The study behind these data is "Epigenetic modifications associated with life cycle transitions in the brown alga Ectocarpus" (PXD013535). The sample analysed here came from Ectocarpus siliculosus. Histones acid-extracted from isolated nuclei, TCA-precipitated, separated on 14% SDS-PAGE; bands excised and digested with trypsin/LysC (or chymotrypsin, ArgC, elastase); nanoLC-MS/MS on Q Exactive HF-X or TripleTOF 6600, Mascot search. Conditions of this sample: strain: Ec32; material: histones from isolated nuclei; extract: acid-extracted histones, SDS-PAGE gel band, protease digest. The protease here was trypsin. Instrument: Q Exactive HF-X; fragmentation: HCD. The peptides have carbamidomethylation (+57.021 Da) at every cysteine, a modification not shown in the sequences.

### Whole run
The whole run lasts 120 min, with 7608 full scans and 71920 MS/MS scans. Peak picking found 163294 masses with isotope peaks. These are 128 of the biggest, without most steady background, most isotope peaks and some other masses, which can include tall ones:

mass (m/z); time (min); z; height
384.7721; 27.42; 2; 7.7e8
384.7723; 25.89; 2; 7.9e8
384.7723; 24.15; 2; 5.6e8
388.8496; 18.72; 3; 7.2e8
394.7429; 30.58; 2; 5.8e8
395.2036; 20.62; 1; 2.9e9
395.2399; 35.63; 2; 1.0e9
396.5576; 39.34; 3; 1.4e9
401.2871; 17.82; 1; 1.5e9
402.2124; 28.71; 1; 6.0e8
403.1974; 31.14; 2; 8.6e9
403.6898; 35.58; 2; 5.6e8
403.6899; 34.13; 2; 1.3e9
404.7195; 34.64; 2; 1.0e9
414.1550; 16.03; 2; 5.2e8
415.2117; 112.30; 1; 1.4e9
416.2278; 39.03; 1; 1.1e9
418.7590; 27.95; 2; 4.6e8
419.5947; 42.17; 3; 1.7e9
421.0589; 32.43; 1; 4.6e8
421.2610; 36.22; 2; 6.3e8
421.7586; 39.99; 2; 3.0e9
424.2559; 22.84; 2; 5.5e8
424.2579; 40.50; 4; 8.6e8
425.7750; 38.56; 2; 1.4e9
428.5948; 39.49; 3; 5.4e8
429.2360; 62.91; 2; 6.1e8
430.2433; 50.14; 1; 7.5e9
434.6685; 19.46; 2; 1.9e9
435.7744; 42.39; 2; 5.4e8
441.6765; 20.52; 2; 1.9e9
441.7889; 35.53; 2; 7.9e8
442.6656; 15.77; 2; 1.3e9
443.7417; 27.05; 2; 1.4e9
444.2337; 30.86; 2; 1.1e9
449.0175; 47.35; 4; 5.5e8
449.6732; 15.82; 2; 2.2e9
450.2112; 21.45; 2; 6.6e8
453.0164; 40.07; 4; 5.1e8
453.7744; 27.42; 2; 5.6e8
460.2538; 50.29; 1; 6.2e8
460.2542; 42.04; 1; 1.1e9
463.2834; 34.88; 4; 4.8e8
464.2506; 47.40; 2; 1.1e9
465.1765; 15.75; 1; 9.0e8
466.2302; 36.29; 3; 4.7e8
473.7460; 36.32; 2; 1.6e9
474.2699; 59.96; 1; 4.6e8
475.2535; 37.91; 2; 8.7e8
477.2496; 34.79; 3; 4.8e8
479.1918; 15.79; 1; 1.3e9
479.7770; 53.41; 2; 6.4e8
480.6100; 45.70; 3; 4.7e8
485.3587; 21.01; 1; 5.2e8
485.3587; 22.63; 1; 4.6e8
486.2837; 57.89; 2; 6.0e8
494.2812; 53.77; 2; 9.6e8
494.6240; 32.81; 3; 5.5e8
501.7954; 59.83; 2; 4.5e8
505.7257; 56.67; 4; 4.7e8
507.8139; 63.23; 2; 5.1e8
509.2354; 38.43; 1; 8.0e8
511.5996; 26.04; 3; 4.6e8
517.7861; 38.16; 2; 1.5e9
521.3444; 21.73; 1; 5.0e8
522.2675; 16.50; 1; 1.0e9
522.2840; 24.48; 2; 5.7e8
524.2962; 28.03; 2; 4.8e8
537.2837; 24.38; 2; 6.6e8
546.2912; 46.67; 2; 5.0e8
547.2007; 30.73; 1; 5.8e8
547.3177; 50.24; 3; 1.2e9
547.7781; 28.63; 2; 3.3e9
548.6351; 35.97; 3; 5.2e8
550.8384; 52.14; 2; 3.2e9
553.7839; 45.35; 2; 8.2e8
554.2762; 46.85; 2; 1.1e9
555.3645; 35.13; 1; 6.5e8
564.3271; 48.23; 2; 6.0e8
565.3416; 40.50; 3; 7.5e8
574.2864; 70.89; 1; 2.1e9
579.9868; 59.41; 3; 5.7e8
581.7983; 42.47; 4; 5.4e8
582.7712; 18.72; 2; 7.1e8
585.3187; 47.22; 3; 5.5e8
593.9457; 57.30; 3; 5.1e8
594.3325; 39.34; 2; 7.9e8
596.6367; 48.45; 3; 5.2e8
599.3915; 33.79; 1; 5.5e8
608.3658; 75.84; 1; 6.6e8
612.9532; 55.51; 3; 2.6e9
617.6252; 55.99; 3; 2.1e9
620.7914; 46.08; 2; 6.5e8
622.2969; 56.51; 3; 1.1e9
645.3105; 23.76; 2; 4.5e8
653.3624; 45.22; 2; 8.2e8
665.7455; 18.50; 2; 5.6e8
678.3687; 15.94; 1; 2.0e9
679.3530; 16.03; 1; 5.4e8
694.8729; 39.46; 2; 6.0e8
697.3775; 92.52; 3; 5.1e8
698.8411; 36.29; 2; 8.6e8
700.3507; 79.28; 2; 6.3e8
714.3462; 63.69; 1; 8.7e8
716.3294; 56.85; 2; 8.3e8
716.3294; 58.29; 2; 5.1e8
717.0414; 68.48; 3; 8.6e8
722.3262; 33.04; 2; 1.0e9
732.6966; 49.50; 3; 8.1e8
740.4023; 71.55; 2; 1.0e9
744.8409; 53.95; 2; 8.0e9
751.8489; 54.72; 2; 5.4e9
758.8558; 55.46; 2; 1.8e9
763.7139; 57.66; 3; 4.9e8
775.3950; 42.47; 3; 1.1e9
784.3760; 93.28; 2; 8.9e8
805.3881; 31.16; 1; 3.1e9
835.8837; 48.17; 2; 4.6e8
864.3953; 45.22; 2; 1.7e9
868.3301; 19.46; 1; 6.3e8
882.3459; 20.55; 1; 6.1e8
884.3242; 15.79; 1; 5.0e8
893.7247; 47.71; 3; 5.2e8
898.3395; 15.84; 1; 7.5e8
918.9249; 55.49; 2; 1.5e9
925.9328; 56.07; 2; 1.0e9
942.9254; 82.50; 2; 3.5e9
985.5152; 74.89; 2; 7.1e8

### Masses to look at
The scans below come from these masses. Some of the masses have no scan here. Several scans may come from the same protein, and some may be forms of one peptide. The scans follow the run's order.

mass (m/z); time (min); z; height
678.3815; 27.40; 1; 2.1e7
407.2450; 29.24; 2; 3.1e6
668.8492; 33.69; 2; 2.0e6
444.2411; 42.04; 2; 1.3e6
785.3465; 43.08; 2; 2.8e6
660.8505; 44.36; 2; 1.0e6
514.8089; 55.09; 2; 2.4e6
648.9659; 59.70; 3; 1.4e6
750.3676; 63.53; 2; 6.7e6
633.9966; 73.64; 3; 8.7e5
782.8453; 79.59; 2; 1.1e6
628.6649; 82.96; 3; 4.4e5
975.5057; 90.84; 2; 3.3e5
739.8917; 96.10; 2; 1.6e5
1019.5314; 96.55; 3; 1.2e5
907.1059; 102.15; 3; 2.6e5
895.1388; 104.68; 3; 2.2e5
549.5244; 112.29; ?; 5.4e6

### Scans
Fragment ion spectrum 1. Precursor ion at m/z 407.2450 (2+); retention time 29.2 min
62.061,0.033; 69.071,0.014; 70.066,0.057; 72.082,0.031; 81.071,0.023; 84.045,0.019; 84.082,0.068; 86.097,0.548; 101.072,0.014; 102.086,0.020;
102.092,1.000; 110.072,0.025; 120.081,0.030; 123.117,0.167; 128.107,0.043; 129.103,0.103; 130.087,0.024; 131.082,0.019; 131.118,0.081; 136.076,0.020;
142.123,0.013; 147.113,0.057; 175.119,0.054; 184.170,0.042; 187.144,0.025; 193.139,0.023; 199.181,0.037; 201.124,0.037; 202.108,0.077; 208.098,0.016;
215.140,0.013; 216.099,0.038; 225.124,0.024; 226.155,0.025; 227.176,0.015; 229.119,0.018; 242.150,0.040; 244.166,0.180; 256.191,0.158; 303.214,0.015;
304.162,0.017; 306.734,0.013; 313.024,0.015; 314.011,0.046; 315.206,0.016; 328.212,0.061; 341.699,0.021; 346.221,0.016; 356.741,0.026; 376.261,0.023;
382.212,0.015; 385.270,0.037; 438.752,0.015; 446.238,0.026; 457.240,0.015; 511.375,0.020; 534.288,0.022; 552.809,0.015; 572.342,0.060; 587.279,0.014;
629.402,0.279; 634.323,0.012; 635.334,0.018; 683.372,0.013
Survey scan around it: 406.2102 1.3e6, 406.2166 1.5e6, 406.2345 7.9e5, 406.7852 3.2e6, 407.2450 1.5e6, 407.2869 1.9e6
Fragment assignments: {"70.07": "P immonium", "84.05": "Q-NH3 immonium", "84.08": "K-NH3 immonium", "86.10": "L/I immonium", "101.07": "Q immonium", "129.10": "y1-H2O+", "130.09": "y1-NH3+", "147.11": "y1+", "225.12": "b2-NH3+", "226.16": "y2-H2O+", "242.15": "b2+", "244.17": "y2+", "315.21": "a3+", "341.70": "y6-H2O++", "457.24": "b4+", "572.34": "y5+", "683.37": "y6-NH3+"}
Possible identities: {"LQTNIPK": 0.50}

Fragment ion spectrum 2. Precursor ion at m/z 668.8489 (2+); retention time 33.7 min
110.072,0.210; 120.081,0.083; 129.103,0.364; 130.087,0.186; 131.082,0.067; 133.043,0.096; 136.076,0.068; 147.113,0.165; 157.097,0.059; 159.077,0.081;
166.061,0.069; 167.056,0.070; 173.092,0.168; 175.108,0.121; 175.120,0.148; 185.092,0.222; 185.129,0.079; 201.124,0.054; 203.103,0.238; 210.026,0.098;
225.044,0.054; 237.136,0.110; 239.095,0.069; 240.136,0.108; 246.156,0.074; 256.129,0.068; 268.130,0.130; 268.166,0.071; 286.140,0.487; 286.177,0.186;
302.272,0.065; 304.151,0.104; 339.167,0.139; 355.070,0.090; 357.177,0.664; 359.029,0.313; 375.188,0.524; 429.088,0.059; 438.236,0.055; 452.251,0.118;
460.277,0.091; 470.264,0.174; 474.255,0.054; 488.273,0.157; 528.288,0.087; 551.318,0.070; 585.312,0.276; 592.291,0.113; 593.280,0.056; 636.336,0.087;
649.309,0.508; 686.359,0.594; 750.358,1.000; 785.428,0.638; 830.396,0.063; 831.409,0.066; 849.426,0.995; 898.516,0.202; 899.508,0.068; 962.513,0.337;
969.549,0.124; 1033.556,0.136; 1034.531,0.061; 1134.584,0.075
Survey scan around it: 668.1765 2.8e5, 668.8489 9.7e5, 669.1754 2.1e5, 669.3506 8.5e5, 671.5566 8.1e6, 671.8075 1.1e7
Fragment assignments: {"131.08": "internal TG-CO", "159.08": "internal TG", "173.09": "internal TA", "175.11": "a2+", "175.12": "y1+", "185.09": "b2-H2O+", "185.13": "internal AI", "201.12": "internal VT", "203.10": "b2+", "246.16": "y2+", "268.17": "internal TAI-H2O", "286.14": "b3-H2O+", "286.18": "internal TAI", "304.15": "b3+", "357.18": "b4-H2O+", "375.19": "b4+", "460.28": "a5+", "470.26": "b5-H2O+", "488.27": "b5+", "528.29": "y6-CH4SO+", "585.31": "y7-CH4SO+", "592.29": "y6+", "649.31": "y7+", "686.36": "y8-CH4SO+", "750.36": "y8+", "785.43": "y9-CH4SO+", "831.41": "y9-H2O+", "849.43": "y9+", "898.52": "y10-CH4SO+", "962.51": "y10+", "969.55": "y11-CH4SO+", "1033.56": "y11+"}
Possible identities: {"TTTAIVTGGM[Oxidation]AAAR": 0.99}

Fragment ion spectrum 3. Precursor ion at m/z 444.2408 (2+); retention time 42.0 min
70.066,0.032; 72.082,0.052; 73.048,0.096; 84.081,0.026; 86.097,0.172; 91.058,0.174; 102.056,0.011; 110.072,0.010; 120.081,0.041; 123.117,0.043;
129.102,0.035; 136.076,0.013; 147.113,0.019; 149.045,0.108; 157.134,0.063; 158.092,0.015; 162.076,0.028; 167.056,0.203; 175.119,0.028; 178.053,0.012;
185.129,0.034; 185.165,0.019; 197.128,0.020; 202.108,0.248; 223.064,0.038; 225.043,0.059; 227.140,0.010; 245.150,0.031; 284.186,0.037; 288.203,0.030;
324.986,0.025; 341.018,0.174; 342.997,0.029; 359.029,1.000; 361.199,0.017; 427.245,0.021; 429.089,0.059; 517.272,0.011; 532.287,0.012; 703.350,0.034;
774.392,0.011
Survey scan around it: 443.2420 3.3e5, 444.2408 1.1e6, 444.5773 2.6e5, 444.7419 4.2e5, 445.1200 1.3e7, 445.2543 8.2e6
Fragment assignments: {"72.08": "V immonium", "86.10": "L/I immonium", "102.06": "E immonium", "157.13": "a2+", "158.09": "y1-NH3+", "175.12": "y1+", "185.13": "b2+", "361.20": "y2+", "703.35": "y6+", "774.39": "y7+"}
Possible identities: {"LAGGVEWR": 0.90}

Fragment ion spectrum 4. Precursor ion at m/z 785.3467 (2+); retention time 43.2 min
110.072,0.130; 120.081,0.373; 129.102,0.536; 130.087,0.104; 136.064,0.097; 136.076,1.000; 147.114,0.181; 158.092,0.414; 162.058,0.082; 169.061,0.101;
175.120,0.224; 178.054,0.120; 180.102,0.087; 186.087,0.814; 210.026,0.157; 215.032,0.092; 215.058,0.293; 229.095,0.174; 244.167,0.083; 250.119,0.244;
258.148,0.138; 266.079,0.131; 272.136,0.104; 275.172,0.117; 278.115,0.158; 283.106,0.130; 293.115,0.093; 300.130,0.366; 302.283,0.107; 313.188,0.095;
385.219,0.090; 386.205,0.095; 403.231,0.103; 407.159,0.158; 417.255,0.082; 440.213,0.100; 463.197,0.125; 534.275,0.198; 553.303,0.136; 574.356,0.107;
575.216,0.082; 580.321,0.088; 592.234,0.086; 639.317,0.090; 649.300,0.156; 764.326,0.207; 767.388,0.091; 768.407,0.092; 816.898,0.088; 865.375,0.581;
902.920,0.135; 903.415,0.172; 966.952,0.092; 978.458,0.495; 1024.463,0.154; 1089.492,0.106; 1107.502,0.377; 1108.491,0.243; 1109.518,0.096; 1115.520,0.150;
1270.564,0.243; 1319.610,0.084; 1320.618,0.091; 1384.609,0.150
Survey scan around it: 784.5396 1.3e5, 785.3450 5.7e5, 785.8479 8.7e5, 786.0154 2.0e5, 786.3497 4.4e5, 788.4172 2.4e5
Fragment assignments: {"129.10": "y1-H2O+", "130.09": "y1-NH3+", "136.08": "Y immonium", "147.11": "y1+", "158.09": "a2+", "169.06": "b2-NH3+", "186.09": "b2+", "250.12": "internal NY-CO", "258.15": "y2-NH3+", "272.14": "a3+", "275.17": "y2+", "278.12": "internal NY", "283.11": "b3-NH3+", "293.12": "internal YE", "300.13": "b3+", "385.22": "y3-H2O+", "386.21": "y3-NH3+", "403.23": "y3+", "407.16": "internal NYE", "463.20": "b4+", "534.28": "y4+", "575.22": "b5-NH3+", "592.23": "b5+", "649.30": "y5+", "764.33": "y6+", "865.38": "y7+", "978.46": "y8+", "1089.49": "y9-H2O+", "1107.50": "y9+", "1270.56": "y10+", "1384.61": "y11+"}
Possible identities: {"NANYELTDDMQQK": 0.99}

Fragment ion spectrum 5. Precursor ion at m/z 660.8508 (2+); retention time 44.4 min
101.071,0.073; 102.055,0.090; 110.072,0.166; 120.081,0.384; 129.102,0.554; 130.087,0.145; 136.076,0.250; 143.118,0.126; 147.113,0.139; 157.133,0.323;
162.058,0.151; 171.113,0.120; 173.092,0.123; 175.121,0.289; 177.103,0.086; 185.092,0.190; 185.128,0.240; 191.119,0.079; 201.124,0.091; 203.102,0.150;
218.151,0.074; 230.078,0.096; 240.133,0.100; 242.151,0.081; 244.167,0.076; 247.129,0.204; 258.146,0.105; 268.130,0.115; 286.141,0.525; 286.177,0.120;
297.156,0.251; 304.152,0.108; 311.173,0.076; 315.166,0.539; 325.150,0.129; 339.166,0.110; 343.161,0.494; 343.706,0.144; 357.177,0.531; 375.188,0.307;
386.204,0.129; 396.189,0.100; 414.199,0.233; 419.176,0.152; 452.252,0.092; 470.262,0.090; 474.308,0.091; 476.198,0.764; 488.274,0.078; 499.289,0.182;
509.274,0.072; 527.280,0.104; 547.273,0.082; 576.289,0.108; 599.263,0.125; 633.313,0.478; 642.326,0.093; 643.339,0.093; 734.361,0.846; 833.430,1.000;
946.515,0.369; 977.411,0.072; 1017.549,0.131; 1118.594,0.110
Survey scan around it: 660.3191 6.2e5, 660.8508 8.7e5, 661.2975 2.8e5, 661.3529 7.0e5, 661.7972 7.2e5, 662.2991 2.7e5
Compared with scan 2, this peptide measures about 16.00 Da lighter. The peaks in common include scan 2's b2+, b3+, b4+, b5+ and y1+. Moved by the same mass: that scan's y6+ to 576.29, y7+ to 633.31, y8+ to 734.36, y9+ to 833.43, y10+ to 946.52.
Fragment assignments: {"175.12": "y1+", "185.09": "b2-H2O+", "203.10": "b2+", "240.13": "internal VTG-H2O", "258.15": "internal VTG", "286.14": "b3-H2O+", "286.18": "internal TAI", "304.15": "b3+", "315.17": "internal VTGG", "357.18": "b4-H2O+", "375.19": "b4+", "470.26": "b5-H2O+", "488.27": "b5+", "509.27": "y11++", "576.29": "y6+", "633.31": "y7+", "734.36": "y8+", "833.43": "y9+", "946.52": "y10+", "1017.55": "y11+", "1118.59": "y12+"}
Possible identities: {"TTTAIVTGGMAAAR": 0.99}

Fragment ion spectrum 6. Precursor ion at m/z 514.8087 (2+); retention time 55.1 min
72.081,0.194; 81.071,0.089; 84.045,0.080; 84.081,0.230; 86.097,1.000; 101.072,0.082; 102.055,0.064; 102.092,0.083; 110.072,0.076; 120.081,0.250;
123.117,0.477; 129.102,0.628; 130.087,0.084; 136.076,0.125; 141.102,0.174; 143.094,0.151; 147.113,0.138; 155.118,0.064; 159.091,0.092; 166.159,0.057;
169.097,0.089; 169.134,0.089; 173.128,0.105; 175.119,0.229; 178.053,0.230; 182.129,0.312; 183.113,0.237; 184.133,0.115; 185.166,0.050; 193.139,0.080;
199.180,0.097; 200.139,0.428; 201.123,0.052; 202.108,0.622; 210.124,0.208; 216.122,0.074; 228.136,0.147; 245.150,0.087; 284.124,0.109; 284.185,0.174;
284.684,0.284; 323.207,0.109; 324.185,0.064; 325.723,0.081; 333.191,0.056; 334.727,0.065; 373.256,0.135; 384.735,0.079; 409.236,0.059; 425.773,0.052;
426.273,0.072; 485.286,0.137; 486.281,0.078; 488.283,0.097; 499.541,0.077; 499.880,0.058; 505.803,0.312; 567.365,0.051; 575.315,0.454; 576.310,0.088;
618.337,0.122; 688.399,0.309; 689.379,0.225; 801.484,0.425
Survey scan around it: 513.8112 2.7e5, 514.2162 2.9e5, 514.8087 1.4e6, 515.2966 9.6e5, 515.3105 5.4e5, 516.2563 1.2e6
Fragment assignments: {"72.08": "V immonium", "84.05": "Q-NH3 immonium", "84.08": "K-NH3 immonium", "86.10": "L/I immonium", "101.07": "a2+", "129.10": "y1-H2O+", "130.09": "y1-NH3+", "147.11": "y1+", "200.14": "a3+", "210.12": "b3-H2O+", "228.14": "b3+", "323.21": "b4-H2O+", "426.27": "internal LAQL", "505.80": "prec-H2O++", "688.40": "y6+", "801.48": "y7+"}
Possible identities: {"AGVLAQLQTK": 0.50}

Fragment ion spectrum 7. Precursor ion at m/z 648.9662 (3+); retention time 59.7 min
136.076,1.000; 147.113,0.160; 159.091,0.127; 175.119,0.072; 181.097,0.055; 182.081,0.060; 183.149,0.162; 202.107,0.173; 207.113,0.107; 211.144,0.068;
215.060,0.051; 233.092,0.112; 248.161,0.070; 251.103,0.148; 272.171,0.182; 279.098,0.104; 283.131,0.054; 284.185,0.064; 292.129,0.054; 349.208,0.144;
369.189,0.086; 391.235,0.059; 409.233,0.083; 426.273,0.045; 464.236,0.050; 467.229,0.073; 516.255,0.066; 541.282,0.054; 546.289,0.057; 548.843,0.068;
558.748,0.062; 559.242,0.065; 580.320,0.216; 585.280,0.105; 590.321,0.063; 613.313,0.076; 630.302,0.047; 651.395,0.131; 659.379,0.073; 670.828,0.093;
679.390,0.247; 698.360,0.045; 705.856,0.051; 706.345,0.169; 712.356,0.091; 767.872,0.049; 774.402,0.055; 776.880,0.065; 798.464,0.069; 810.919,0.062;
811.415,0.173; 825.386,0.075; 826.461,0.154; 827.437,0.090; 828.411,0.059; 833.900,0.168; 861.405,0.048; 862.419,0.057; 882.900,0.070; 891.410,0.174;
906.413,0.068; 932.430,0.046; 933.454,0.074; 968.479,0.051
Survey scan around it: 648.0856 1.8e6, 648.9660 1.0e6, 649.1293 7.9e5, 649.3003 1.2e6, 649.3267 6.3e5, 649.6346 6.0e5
Fragment assignments: {"136.08": "Y immonium", "147.11": "y1+", "248.16": "y2+", "251.10": "a2+", "279.10": "b2+", "349.21": "y3+", "464.24": "y4+", "590.32": "y10++", "712.36": "y12++", "767.87": "y13-H2O++", "776.88": "y13++", "825.39": "y14-NH3++", "833.90": "y14++", "882.90": "y15-NH3++", "891.41": "y15++"}
Possible identities: {"YDNEEDEAFRLVDTTK": 0.99}
Looks chimeric with: RTPPAGVFYQGWSATPIANGSLGHDIHHPR, charge 5, m/z 648.73; its peaks: y1+ 175.12, y2+ 272.17, y3+ 409.23, y4+ 546.29, b6+ 580.32, b7+ 679.39, y6+ 774.40, b8+ 826.46, y8+ 968.48

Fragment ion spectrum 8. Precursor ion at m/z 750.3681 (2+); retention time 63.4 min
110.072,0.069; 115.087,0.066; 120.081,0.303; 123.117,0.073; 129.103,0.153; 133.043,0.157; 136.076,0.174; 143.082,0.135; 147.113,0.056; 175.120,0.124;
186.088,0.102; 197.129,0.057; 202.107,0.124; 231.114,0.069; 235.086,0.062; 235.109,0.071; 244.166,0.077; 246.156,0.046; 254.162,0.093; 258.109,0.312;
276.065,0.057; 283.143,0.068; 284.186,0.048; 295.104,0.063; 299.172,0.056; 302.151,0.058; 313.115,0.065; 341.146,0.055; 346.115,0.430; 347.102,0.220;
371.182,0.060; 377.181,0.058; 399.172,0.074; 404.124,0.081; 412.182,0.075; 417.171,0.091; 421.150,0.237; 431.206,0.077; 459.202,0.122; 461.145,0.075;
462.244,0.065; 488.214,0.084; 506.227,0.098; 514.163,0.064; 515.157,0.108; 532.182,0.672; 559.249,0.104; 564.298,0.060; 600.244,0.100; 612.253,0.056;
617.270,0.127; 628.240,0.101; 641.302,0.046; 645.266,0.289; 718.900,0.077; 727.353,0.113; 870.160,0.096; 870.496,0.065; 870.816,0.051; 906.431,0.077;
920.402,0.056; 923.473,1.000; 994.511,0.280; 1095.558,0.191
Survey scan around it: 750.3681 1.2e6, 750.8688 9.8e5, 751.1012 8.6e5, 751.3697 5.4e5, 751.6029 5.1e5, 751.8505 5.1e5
Fragment assignments: {"115.09": "a2+", "120.08": "F immonium", "136.08": "Y immonium", "143.08": "b2+", "175.12": "y1+", "258.11": "b3+", "462.24": "y7++", "488.21": "b5-H2O+", "506.23": "b5+", "559.25": "b6-H2O+", "727.35": "y5+", "923.47": "y7+", "994.51": "y8+", "1095.56": "y9+"}
Possible identities: {"AADFTAPVYFQNR": 0.99}

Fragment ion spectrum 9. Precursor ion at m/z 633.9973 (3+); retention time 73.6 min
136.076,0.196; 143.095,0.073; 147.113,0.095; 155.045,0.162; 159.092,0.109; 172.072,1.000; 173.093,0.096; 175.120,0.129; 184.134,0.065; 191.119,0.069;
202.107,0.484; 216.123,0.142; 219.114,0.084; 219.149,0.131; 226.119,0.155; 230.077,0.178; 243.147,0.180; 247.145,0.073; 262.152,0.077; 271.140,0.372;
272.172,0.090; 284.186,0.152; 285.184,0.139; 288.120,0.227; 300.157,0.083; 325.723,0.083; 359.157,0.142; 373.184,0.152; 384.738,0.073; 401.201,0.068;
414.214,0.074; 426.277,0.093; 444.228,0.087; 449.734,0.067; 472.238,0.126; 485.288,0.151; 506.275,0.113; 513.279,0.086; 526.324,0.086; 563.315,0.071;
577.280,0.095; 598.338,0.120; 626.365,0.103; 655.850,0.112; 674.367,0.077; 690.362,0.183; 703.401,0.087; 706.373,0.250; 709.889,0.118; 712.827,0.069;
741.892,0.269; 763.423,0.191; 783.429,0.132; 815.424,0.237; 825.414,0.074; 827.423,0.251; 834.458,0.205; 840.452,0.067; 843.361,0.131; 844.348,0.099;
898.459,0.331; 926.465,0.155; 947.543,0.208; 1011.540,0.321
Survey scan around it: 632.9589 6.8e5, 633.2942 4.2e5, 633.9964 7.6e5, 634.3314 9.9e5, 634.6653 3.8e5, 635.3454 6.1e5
Fragment assignments: {"155.05": "b2-NH3+", "172.07": "b2+", "173.09": "internal AT", "175.12": "y1+", "191.12": "internal FA-CO", "219.11": "internal FA", "219.15": "internal VF-CO", "243.15": "a3+", "247.15": "internal VF", "271.14": "b3+", "272.17": "y2+", "288.12": "internal ATD", "300.16": "internal DAI", "359.16": "internal ATDA", "414.21": "y7++", "449.73": "y8++", "506.28": "y9++", "513.28": "y5-CH4SO+", "577.28": "y5+", "598.34": "y11++", "626.37": "y6-CH4SO+", "655.85": "y12++", "690.36": "y6+", "706.37": "y13++", "709.89": "y14-CH4SO++", "741.89": "y14++", "763.42": "y7-CH4SO+", "783.43": "y15-CH4SO++", "815.42": "y15++", "827.42": "y7+", "834.46": "y8-CH4SO+", "898.46": "y8+", "947.54": "y9-CH4SO+", "1011.54": "y9+"}
Possible identities: {"GNVFATDAILAHLM[Oxidation]ASPR": 0.99}

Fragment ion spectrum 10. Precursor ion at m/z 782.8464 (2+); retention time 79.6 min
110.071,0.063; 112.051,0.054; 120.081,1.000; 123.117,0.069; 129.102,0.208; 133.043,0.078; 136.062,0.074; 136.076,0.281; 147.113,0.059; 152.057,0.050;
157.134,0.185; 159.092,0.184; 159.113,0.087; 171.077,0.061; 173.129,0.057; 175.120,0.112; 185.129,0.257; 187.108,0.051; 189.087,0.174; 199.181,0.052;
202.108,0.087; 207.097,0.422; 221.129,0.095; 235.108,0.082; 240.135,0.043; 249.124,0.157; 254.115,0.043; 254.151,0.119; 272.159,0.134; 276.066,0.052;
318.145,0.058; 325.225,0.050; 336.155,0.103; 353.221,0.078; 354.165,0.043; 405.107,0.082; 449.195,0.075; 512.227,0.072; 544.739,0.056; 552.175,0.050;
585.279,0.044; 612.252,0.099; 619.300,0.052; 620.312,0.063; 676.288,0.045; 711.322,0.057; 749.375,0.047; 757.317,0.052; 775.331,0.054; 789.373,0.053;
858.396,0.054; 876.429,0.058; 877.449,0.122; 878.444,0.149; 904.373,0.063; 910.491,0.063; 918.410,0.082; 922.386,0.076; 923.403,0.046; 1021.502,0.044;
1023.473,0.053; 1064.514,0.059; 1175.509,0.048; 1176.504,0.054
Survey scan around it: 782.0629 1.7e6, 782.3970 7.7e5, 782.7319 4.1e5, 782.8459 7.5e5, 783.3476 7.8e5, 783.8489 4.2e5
Fragment assignments: {"120.08": "F immonium", "133.04": "C(cam) immonium", "157.13": "a2+", "159.11": "internal SV-CO", "185.13": "b2+", "187.11": "internal SV", "189.09": "y2-H2O+", "207.10": "y2+", "221.13": "internal FT-CO", "235.11": "internal SF", "249.12": "internal FT", "254.15": "b3-H2O+", "272.16": "b3+", "276.07": "internal CD", "336.16": "y3-H2O+", "353.22": "b4-H2O+", "354.17": "y3+", "405.11": "internal CDE", "552.18": "internal CDEF", "757.32": "b7-H2O+", "775.33": "b7+", "904.37": "b8-H2O+", "922.39": "b8+"}
Possible identities: {"LASVCDEFTTSFTS": 0.90}

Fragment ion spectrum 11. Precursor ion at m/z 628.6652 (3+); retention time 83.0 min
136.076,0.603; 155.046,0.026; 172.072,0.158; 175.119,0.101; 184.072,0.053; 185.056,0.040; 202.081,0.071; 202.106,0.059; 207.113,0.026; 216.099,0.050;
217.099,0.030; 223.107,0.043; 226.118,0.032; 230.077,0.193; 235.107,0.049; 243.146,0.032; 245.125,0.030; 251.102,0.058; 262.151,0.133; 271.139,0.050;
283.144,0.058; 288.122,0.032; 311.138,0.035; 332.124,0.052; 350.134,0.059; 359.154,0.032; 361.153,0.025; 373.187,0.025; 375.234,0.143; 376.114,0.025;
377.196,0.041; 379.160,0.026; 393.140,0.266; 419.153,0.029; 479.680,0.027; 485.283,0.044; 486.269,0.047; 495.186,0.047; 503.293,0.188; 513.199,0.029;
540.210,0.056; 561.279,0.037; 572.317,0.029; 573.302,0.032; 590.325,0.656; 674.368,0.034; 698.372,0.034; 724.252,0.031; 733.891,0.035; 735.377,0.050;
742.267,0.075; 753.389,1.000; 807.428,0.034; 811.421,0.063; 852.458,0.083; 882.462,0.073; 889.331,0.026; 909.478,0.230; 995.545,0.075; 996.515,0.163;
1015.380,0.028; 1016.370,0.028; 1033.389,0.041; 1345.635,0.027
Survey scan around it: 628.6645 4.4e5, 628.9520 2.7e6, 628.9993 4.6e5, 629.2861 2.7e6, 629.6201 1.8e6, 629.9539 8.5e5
Against scan 9, this peptide measures about 16.00 Da lighter. The peaks in common include that scan's b2+, b3+ and y1+. Moved by the same mass: scan 9's y5+ to 561.28, y6+ to 674.37, y7+ to 811.42, y8+ to 882.46, y9+ to 995.55.
Fragment assignments: {"155.05": "b2-NH3+", "172.07": "b2+", "175.12": "y1+", "207.11": "y4-NH3++", "243.15": "a3+", "271.14": "b3+", "359.15": "internal ATDA", "561.28": "y5+", "674.37": "y6+", "698.37": "y13++", "733.89": "y14++", "807.43": "y15++", "811.42": "y7+", "882.46": "y8+", "995.55": "y9+"}
Possible identities: {"GNVFATDAILAHLMASPR": 0.99}
Looks chimeric with: NDYFSDFSGVYSQISR, charge 3, m/z 628.95; its peaks: b2+ 230.08, y2+ 262.15, y3+ 375.23, b3+ 393.14, y4+ 503.29, b4+ 540.21, y5+ 590.33, b6+ 742.27, y6+ 753.39, y7+ 852.46, b7+ 889.33, y8+ 909.48, y9+ 996.52, b9+ 1033.39, y12+ 1345.64

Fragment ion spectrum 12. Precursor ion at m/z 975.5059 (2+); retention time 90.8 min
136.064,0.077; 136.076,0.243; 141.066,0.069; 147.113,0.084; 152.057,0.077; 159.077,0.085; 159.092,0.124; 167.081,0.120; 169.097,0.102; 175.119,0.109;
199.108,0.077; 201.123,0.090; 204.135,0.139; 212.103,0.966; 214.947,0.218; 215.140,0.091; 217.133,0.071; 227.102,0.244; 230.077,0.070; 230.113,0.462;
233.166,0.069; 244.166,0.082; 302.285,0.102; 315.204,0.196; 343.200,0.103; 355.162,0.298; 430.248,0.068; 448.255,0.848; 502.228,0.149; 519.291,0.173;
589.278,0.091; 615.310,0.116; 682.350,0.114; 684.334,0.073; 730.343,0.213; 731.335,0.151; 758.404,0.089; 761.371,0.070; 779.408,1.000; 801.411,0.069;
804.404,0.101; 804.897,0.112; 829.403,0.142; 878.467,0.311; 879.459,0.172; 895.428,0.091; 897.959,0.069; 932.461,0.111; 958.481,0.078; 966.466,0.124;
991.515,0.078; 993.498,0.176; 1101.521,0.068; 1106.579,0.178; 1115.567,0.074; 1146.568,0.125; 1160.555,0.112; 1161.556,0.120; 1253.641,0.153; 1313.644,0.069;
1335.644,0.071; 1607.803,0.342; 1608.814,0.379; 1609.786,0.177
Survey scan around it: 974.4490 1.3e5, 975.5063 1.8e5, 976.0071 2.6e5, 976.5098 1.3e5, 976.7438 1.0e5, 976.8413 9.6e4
Fragment assignments: {"136.08": "Y immonium", "141.07": "b2-H2O+", "147.11": "y1+", "159.08": "b2+", "169.10": "internal AP", "199.11": "internal PE-CO", "204.14": "y2+", "212.10": "b3-H2O+", "227.10": "internal PE", "230.11": "b3+", "315.20": "a4+", "343.20": "b4+", "355.16": "internal PEQ", "448.26": "y4+", "502.23": "internal PEQF", "519.29": "y5+", "615.31": "internal PEQFL", "682.35": "y6+", "730.34": "internal PEQFLD", "779.41": "y7+", "804.40": "y14++", "878.47": "y8+", "993.50": "y9+", "1106.58": "y10+", "1253.64": "y11+", "1607.80": "y14+", "1608.81": "y14+ M+1"}
Possible identities: {"ASALPEQFLDVPYAPFGK": 0.99}

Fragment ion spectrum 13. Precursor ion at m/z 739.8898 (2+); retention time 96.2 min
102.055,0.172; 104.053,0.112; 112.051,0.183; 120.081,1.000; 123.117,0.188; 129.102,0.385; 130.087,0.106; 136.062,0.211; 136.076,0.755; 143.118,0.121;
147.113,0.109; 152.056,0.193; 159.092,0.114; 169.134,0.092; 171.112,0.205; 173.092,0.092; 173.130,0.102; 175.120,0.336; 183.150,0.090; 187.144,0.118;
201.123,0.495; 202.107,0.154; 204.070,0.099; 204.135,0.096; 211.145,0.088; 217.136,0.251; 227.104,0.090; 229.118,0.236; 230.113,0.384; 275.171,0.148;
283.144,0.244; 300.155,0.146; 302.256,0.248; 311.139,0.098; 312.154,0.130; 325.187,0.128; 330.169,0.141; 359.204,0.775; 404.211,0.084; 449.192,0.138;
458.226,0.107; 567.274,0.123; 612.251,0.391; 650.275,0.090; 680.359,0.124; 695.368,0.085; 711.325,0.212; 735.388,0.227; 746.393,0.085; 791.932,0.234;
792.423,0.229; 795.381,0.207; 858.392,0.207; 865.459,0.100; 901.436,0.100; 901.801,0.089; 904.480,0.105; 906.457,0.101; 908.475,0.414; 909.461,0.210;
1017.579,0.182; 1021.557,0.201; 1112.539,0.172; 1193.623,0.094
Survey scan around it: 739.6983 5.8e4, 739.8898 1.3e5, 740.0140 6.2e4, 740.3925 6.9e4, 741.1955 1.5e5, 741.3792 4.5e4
Fragment assignments: {"102.06": "E immonium", "129.10": "y1-H2O+", "130.09": "y1-NH3+", "136.08": "Y immonium", "147.11": "y1+", "201.12": "a2+", "204.14": "y2+", "229.12": "b2+", "275.17": "y3+", "312.15": "b3-H2O+", "330.17": "b3+", "404.21": "y4+", "458.23": "b4+", "567.27": "y5+", "680.36": "y6+", "795.38": "y7+", "908.48": "y8+", "1021.56": "y9+"}
Possible identities: {"DLTQILDLYEAGK": 0.99}

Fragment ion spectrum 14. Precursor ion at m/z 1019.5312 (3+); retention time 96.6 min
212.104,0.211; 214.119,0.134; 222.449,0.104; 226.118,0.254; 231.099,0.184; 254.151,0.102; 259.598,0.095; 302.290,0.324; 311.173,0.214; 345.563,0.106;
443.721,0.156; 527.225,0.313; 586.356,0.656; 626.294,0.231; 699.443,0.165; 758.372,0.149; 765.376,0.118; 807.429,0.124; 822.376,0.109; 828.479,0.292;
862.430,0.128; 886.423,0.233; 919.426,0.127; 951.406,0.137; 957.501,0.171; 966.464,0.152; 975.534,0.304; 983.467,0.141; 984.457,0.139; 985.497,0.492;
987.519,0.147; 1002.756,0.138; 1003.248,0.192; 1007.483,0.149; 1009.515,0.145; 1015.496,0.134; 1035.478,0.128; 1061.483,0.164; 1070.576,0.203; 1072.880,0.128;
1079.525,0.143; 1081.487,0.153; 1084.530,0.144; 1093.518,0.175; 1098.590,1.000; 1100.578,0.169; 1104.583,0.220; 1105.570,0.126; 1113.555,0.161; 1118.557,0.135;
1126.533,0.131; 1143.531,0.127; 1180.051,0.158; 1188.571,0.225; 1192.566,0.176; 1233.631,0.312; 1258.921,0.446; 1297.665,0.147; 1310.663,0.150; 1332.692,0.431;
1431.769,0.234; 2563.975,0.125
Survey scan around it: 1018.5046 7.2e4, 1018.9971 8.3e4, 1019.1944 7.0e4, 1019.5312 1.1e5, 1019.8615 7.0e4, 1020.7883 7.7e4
Fragment assignments: {"443.72": "b8++", "527.23": "internal PDWQ", "586.36": "y5+", "626.29": "internal PDWQV", "699.44": "y6+", "758.37": "b7+", "828.48": "y7+", "862.43": "b15++", "886.42": "b8+", "957.50": "a9+", "975.53": "y8+", "985.50": "b9+", "1098.59": "b10+", "1104.58": "y9+", "1233.63": "y10+", "1310.66": "b12+", "1332.69": "y11+", "1431.77": "y12+"}
Possible identities: {"TDRQASVQVLPDWQVVEEFELPQLTK via the M+1 peak": 0.99}

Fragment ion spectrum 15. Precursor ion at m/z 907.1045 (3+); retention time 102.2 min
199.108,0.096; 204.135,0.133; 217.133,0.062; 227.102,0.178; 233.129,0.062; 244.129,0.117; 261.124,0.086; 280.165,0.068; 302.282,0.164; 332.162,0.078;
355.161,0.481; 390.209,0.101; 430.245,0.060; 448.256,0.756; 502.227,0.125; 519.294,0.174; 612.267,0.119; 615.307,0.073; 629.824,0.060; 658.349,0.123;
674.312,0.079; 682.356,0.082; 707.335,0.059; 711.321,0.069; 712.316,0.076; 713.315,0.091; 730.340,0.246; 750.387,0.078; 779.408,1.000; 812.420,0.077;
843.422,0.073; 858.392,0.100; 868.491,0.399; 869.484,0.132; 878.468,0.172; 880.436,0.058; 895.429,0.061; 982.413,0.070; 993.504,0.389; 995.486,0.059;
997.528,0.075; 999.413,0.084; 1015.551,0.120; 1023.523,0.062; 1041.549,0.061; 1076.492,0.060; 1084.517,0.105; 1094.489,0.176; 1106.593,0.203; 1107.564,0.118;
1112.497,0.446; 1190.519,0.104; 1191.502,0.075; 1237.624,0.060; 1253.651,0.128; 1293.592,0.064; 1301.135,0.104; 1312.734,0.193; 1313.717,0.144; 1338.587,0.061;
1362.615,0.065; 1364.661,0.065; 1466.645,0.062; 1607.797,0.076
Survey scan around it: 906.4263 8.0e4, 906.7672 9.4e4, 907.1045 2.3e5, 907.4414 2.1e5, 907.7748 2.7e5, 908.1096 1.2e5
Relative to scan 12, this peptide measures about 769.29 Da heavier. Shared peaks include that scan's y5+, y6+, y7+, y8+, y9+, y10+, y11+ and y14+. Moved by the same mass: scan 12's b3+ to 999.41 (b11+ here), b4+ to 1112.50 (b12+ here).
Fragment assignments: {"199.11": "internal PE-CO", "204.14": "y2+", "227.10": "internal PE", "233.13": "internal PY-CO", "261.12": "internal PY", "332.16": "internal PYA", "355.16": "internal PEQ", "390.21": "y7++", "430.25": "y4-H2O+", "448.26": "y4+", "502.23": "internal PEQF", "519.29": "y5+", "682.36": "y6+", "730.34": "internal PEQFLD", "779.41": "y7+", "878.47": "y8+", "993.50": "y9+", "999.41": "b11+", "1094.49": "b12-H2O+", "1106.59": "y10+", "1112.50": "b12+", "1253.65": "y11+", "1338.59": "b14+", "1364.66": "y12-NH3+", "1466.65": "b15+", "1607.80": "y14+"}
Possible identities: {"AEGGWGPDASALPEQFLDVPYAPFGK": 0.90}

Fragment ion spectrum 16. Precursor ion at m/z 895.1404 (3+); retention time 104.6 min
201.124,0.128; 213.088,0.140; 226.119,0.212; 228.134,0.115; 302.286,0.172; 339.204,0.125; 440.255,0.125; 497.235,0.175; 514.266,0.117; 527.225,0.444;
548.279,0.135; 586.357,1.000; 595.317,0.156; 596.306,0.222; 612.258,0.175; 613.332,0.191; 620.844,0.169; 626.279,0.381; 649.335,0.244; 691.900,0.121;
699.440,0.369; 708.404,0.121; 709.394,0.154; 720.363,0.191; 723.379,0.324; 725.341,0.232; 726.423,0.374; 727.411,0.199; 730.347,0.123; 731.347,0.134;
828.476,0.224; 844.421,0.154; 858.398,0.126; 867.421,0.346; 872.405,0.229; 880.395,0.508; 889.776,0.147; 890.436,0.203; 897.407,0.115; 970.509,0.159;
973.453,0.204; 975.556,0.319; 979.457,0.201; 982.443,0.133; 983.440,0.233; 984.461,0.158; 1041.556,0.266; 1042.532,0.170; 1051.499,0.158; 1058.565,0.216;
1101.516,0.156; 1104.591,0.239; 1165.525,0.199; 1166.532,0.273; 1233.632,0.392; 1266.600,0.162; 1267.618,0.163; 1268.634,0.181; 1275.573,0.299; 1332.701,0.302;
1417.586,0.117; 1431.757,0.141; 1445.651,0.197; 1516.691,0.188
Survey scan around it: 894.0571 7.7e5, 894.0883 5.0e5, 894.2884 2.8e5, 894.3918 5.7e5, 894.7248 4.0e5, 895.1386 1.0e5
Fragment assignments: {"339.20": "internal LPQ", "497.24": "b5-NH3+", "514.27": "b5+", "527.23": "internal PDWQ", "586.36": "y5+", "595.32": "b6-H2O+", "596.31": "b6-NH3+", "613.33": "b6+", "699.44": "y6+", "708.40": "b7-H2O+", "709.39": "b7-NH3+", "726.42": "b7+", "828.48": "y7+", "970.51": "y16-H2O++", "975.56": "y8+", "1104.59": "y9+", "1233.63": "y10+", "1332.70": "y11+", "1431.76": "y12+"}
Possible identities: {"QASVQVLPDWQVVEEFELPQLTK": 0.99}
Looks chimeric with: AGYRDGFGASGSCEVDAVCATQSGTR, charge 3, m/z 893.72; its peaks: y5+ 548.28, y7+ 720.36, y8+ 880.40, y9+ 979.46, b10+ 982.44, y11+ 1165.53

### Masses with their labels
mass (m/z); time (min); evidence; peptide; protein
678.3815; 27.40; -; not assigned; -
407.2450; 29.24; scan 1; LQTNIPK (uncertain); EIF3d, if the peptide is right
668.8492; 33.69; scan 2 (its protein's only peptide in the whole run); TTTAIVTGGM[Oxidation]AAAR; Thioredoxin domain-containing protein (D7FI16) (rests on one peptide)
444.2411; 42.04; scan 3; LAGGVEWR; EIF3d
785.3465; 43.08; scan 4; NANYELTDDMQQK; ATP synthase subunit alpha (D8LJM3)
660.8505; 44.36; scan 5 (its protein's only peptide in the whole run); TTTAIVTGGMAAAR; Thioredoxin domain-containing protein (D7FI16) (rests on one peptide)
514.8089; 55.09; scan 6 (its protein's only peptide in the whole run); AGVLAQLQTK (only a guess); Uncharacterized protein (D8LNX0), if the peptide is right (rests on one peptide)
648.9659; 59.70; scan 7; YDNEEDEAFRLVDTTK; EIF3d
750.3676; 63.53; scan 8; AADFTAPVYFQNR; EIF3d
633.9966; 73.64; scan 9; GNVFATDAILAHLM[Oxidation]ASPR; EIF3d
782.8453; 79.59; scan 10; LASVCDEFTTSFTS; ATP synthase subunit alpha (D8LJM3)
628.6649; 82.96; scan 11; GNVFATDAILAHLMASPR; EIF3d
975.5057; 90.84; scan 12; ASALPEQFLDVPYAPFGK; EIF3d
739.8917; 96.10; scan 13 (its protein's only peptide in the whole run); DLTQILDLYEAGK; TrpRS (rests on one peptide)
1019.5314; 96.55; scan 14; TDRQASVQVLPDWQVVEEFELPQLTK via the M+1 peak; EIF3d
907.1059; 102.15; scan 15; AEGGWGPDASALPEQFLDVPYAPFGK; EIF3d
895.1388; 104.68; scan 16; QASVQVLPDWQVVEEFELPQLTK; EIF3d
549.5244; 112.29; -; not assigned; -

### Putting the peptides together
- Scans 3, 7, 8, 9, 11, 12, 14, 15 and 16: 8 peptides of Eukaryotic translation initiation factor 3 subunit D (EIF3d, D8LNN8). These scans cover residues 18-43, 50-62, 82-97, 179-204, 267-284 and 434-441 of its 578 residues. Scan 1 may belong here too.
- Scans 4 and 10: 2 peptides of ATP synthase subunit alpha (Esi_0026_0111, D8LJM3). These scans cover residues 496-522 of its 522 residues.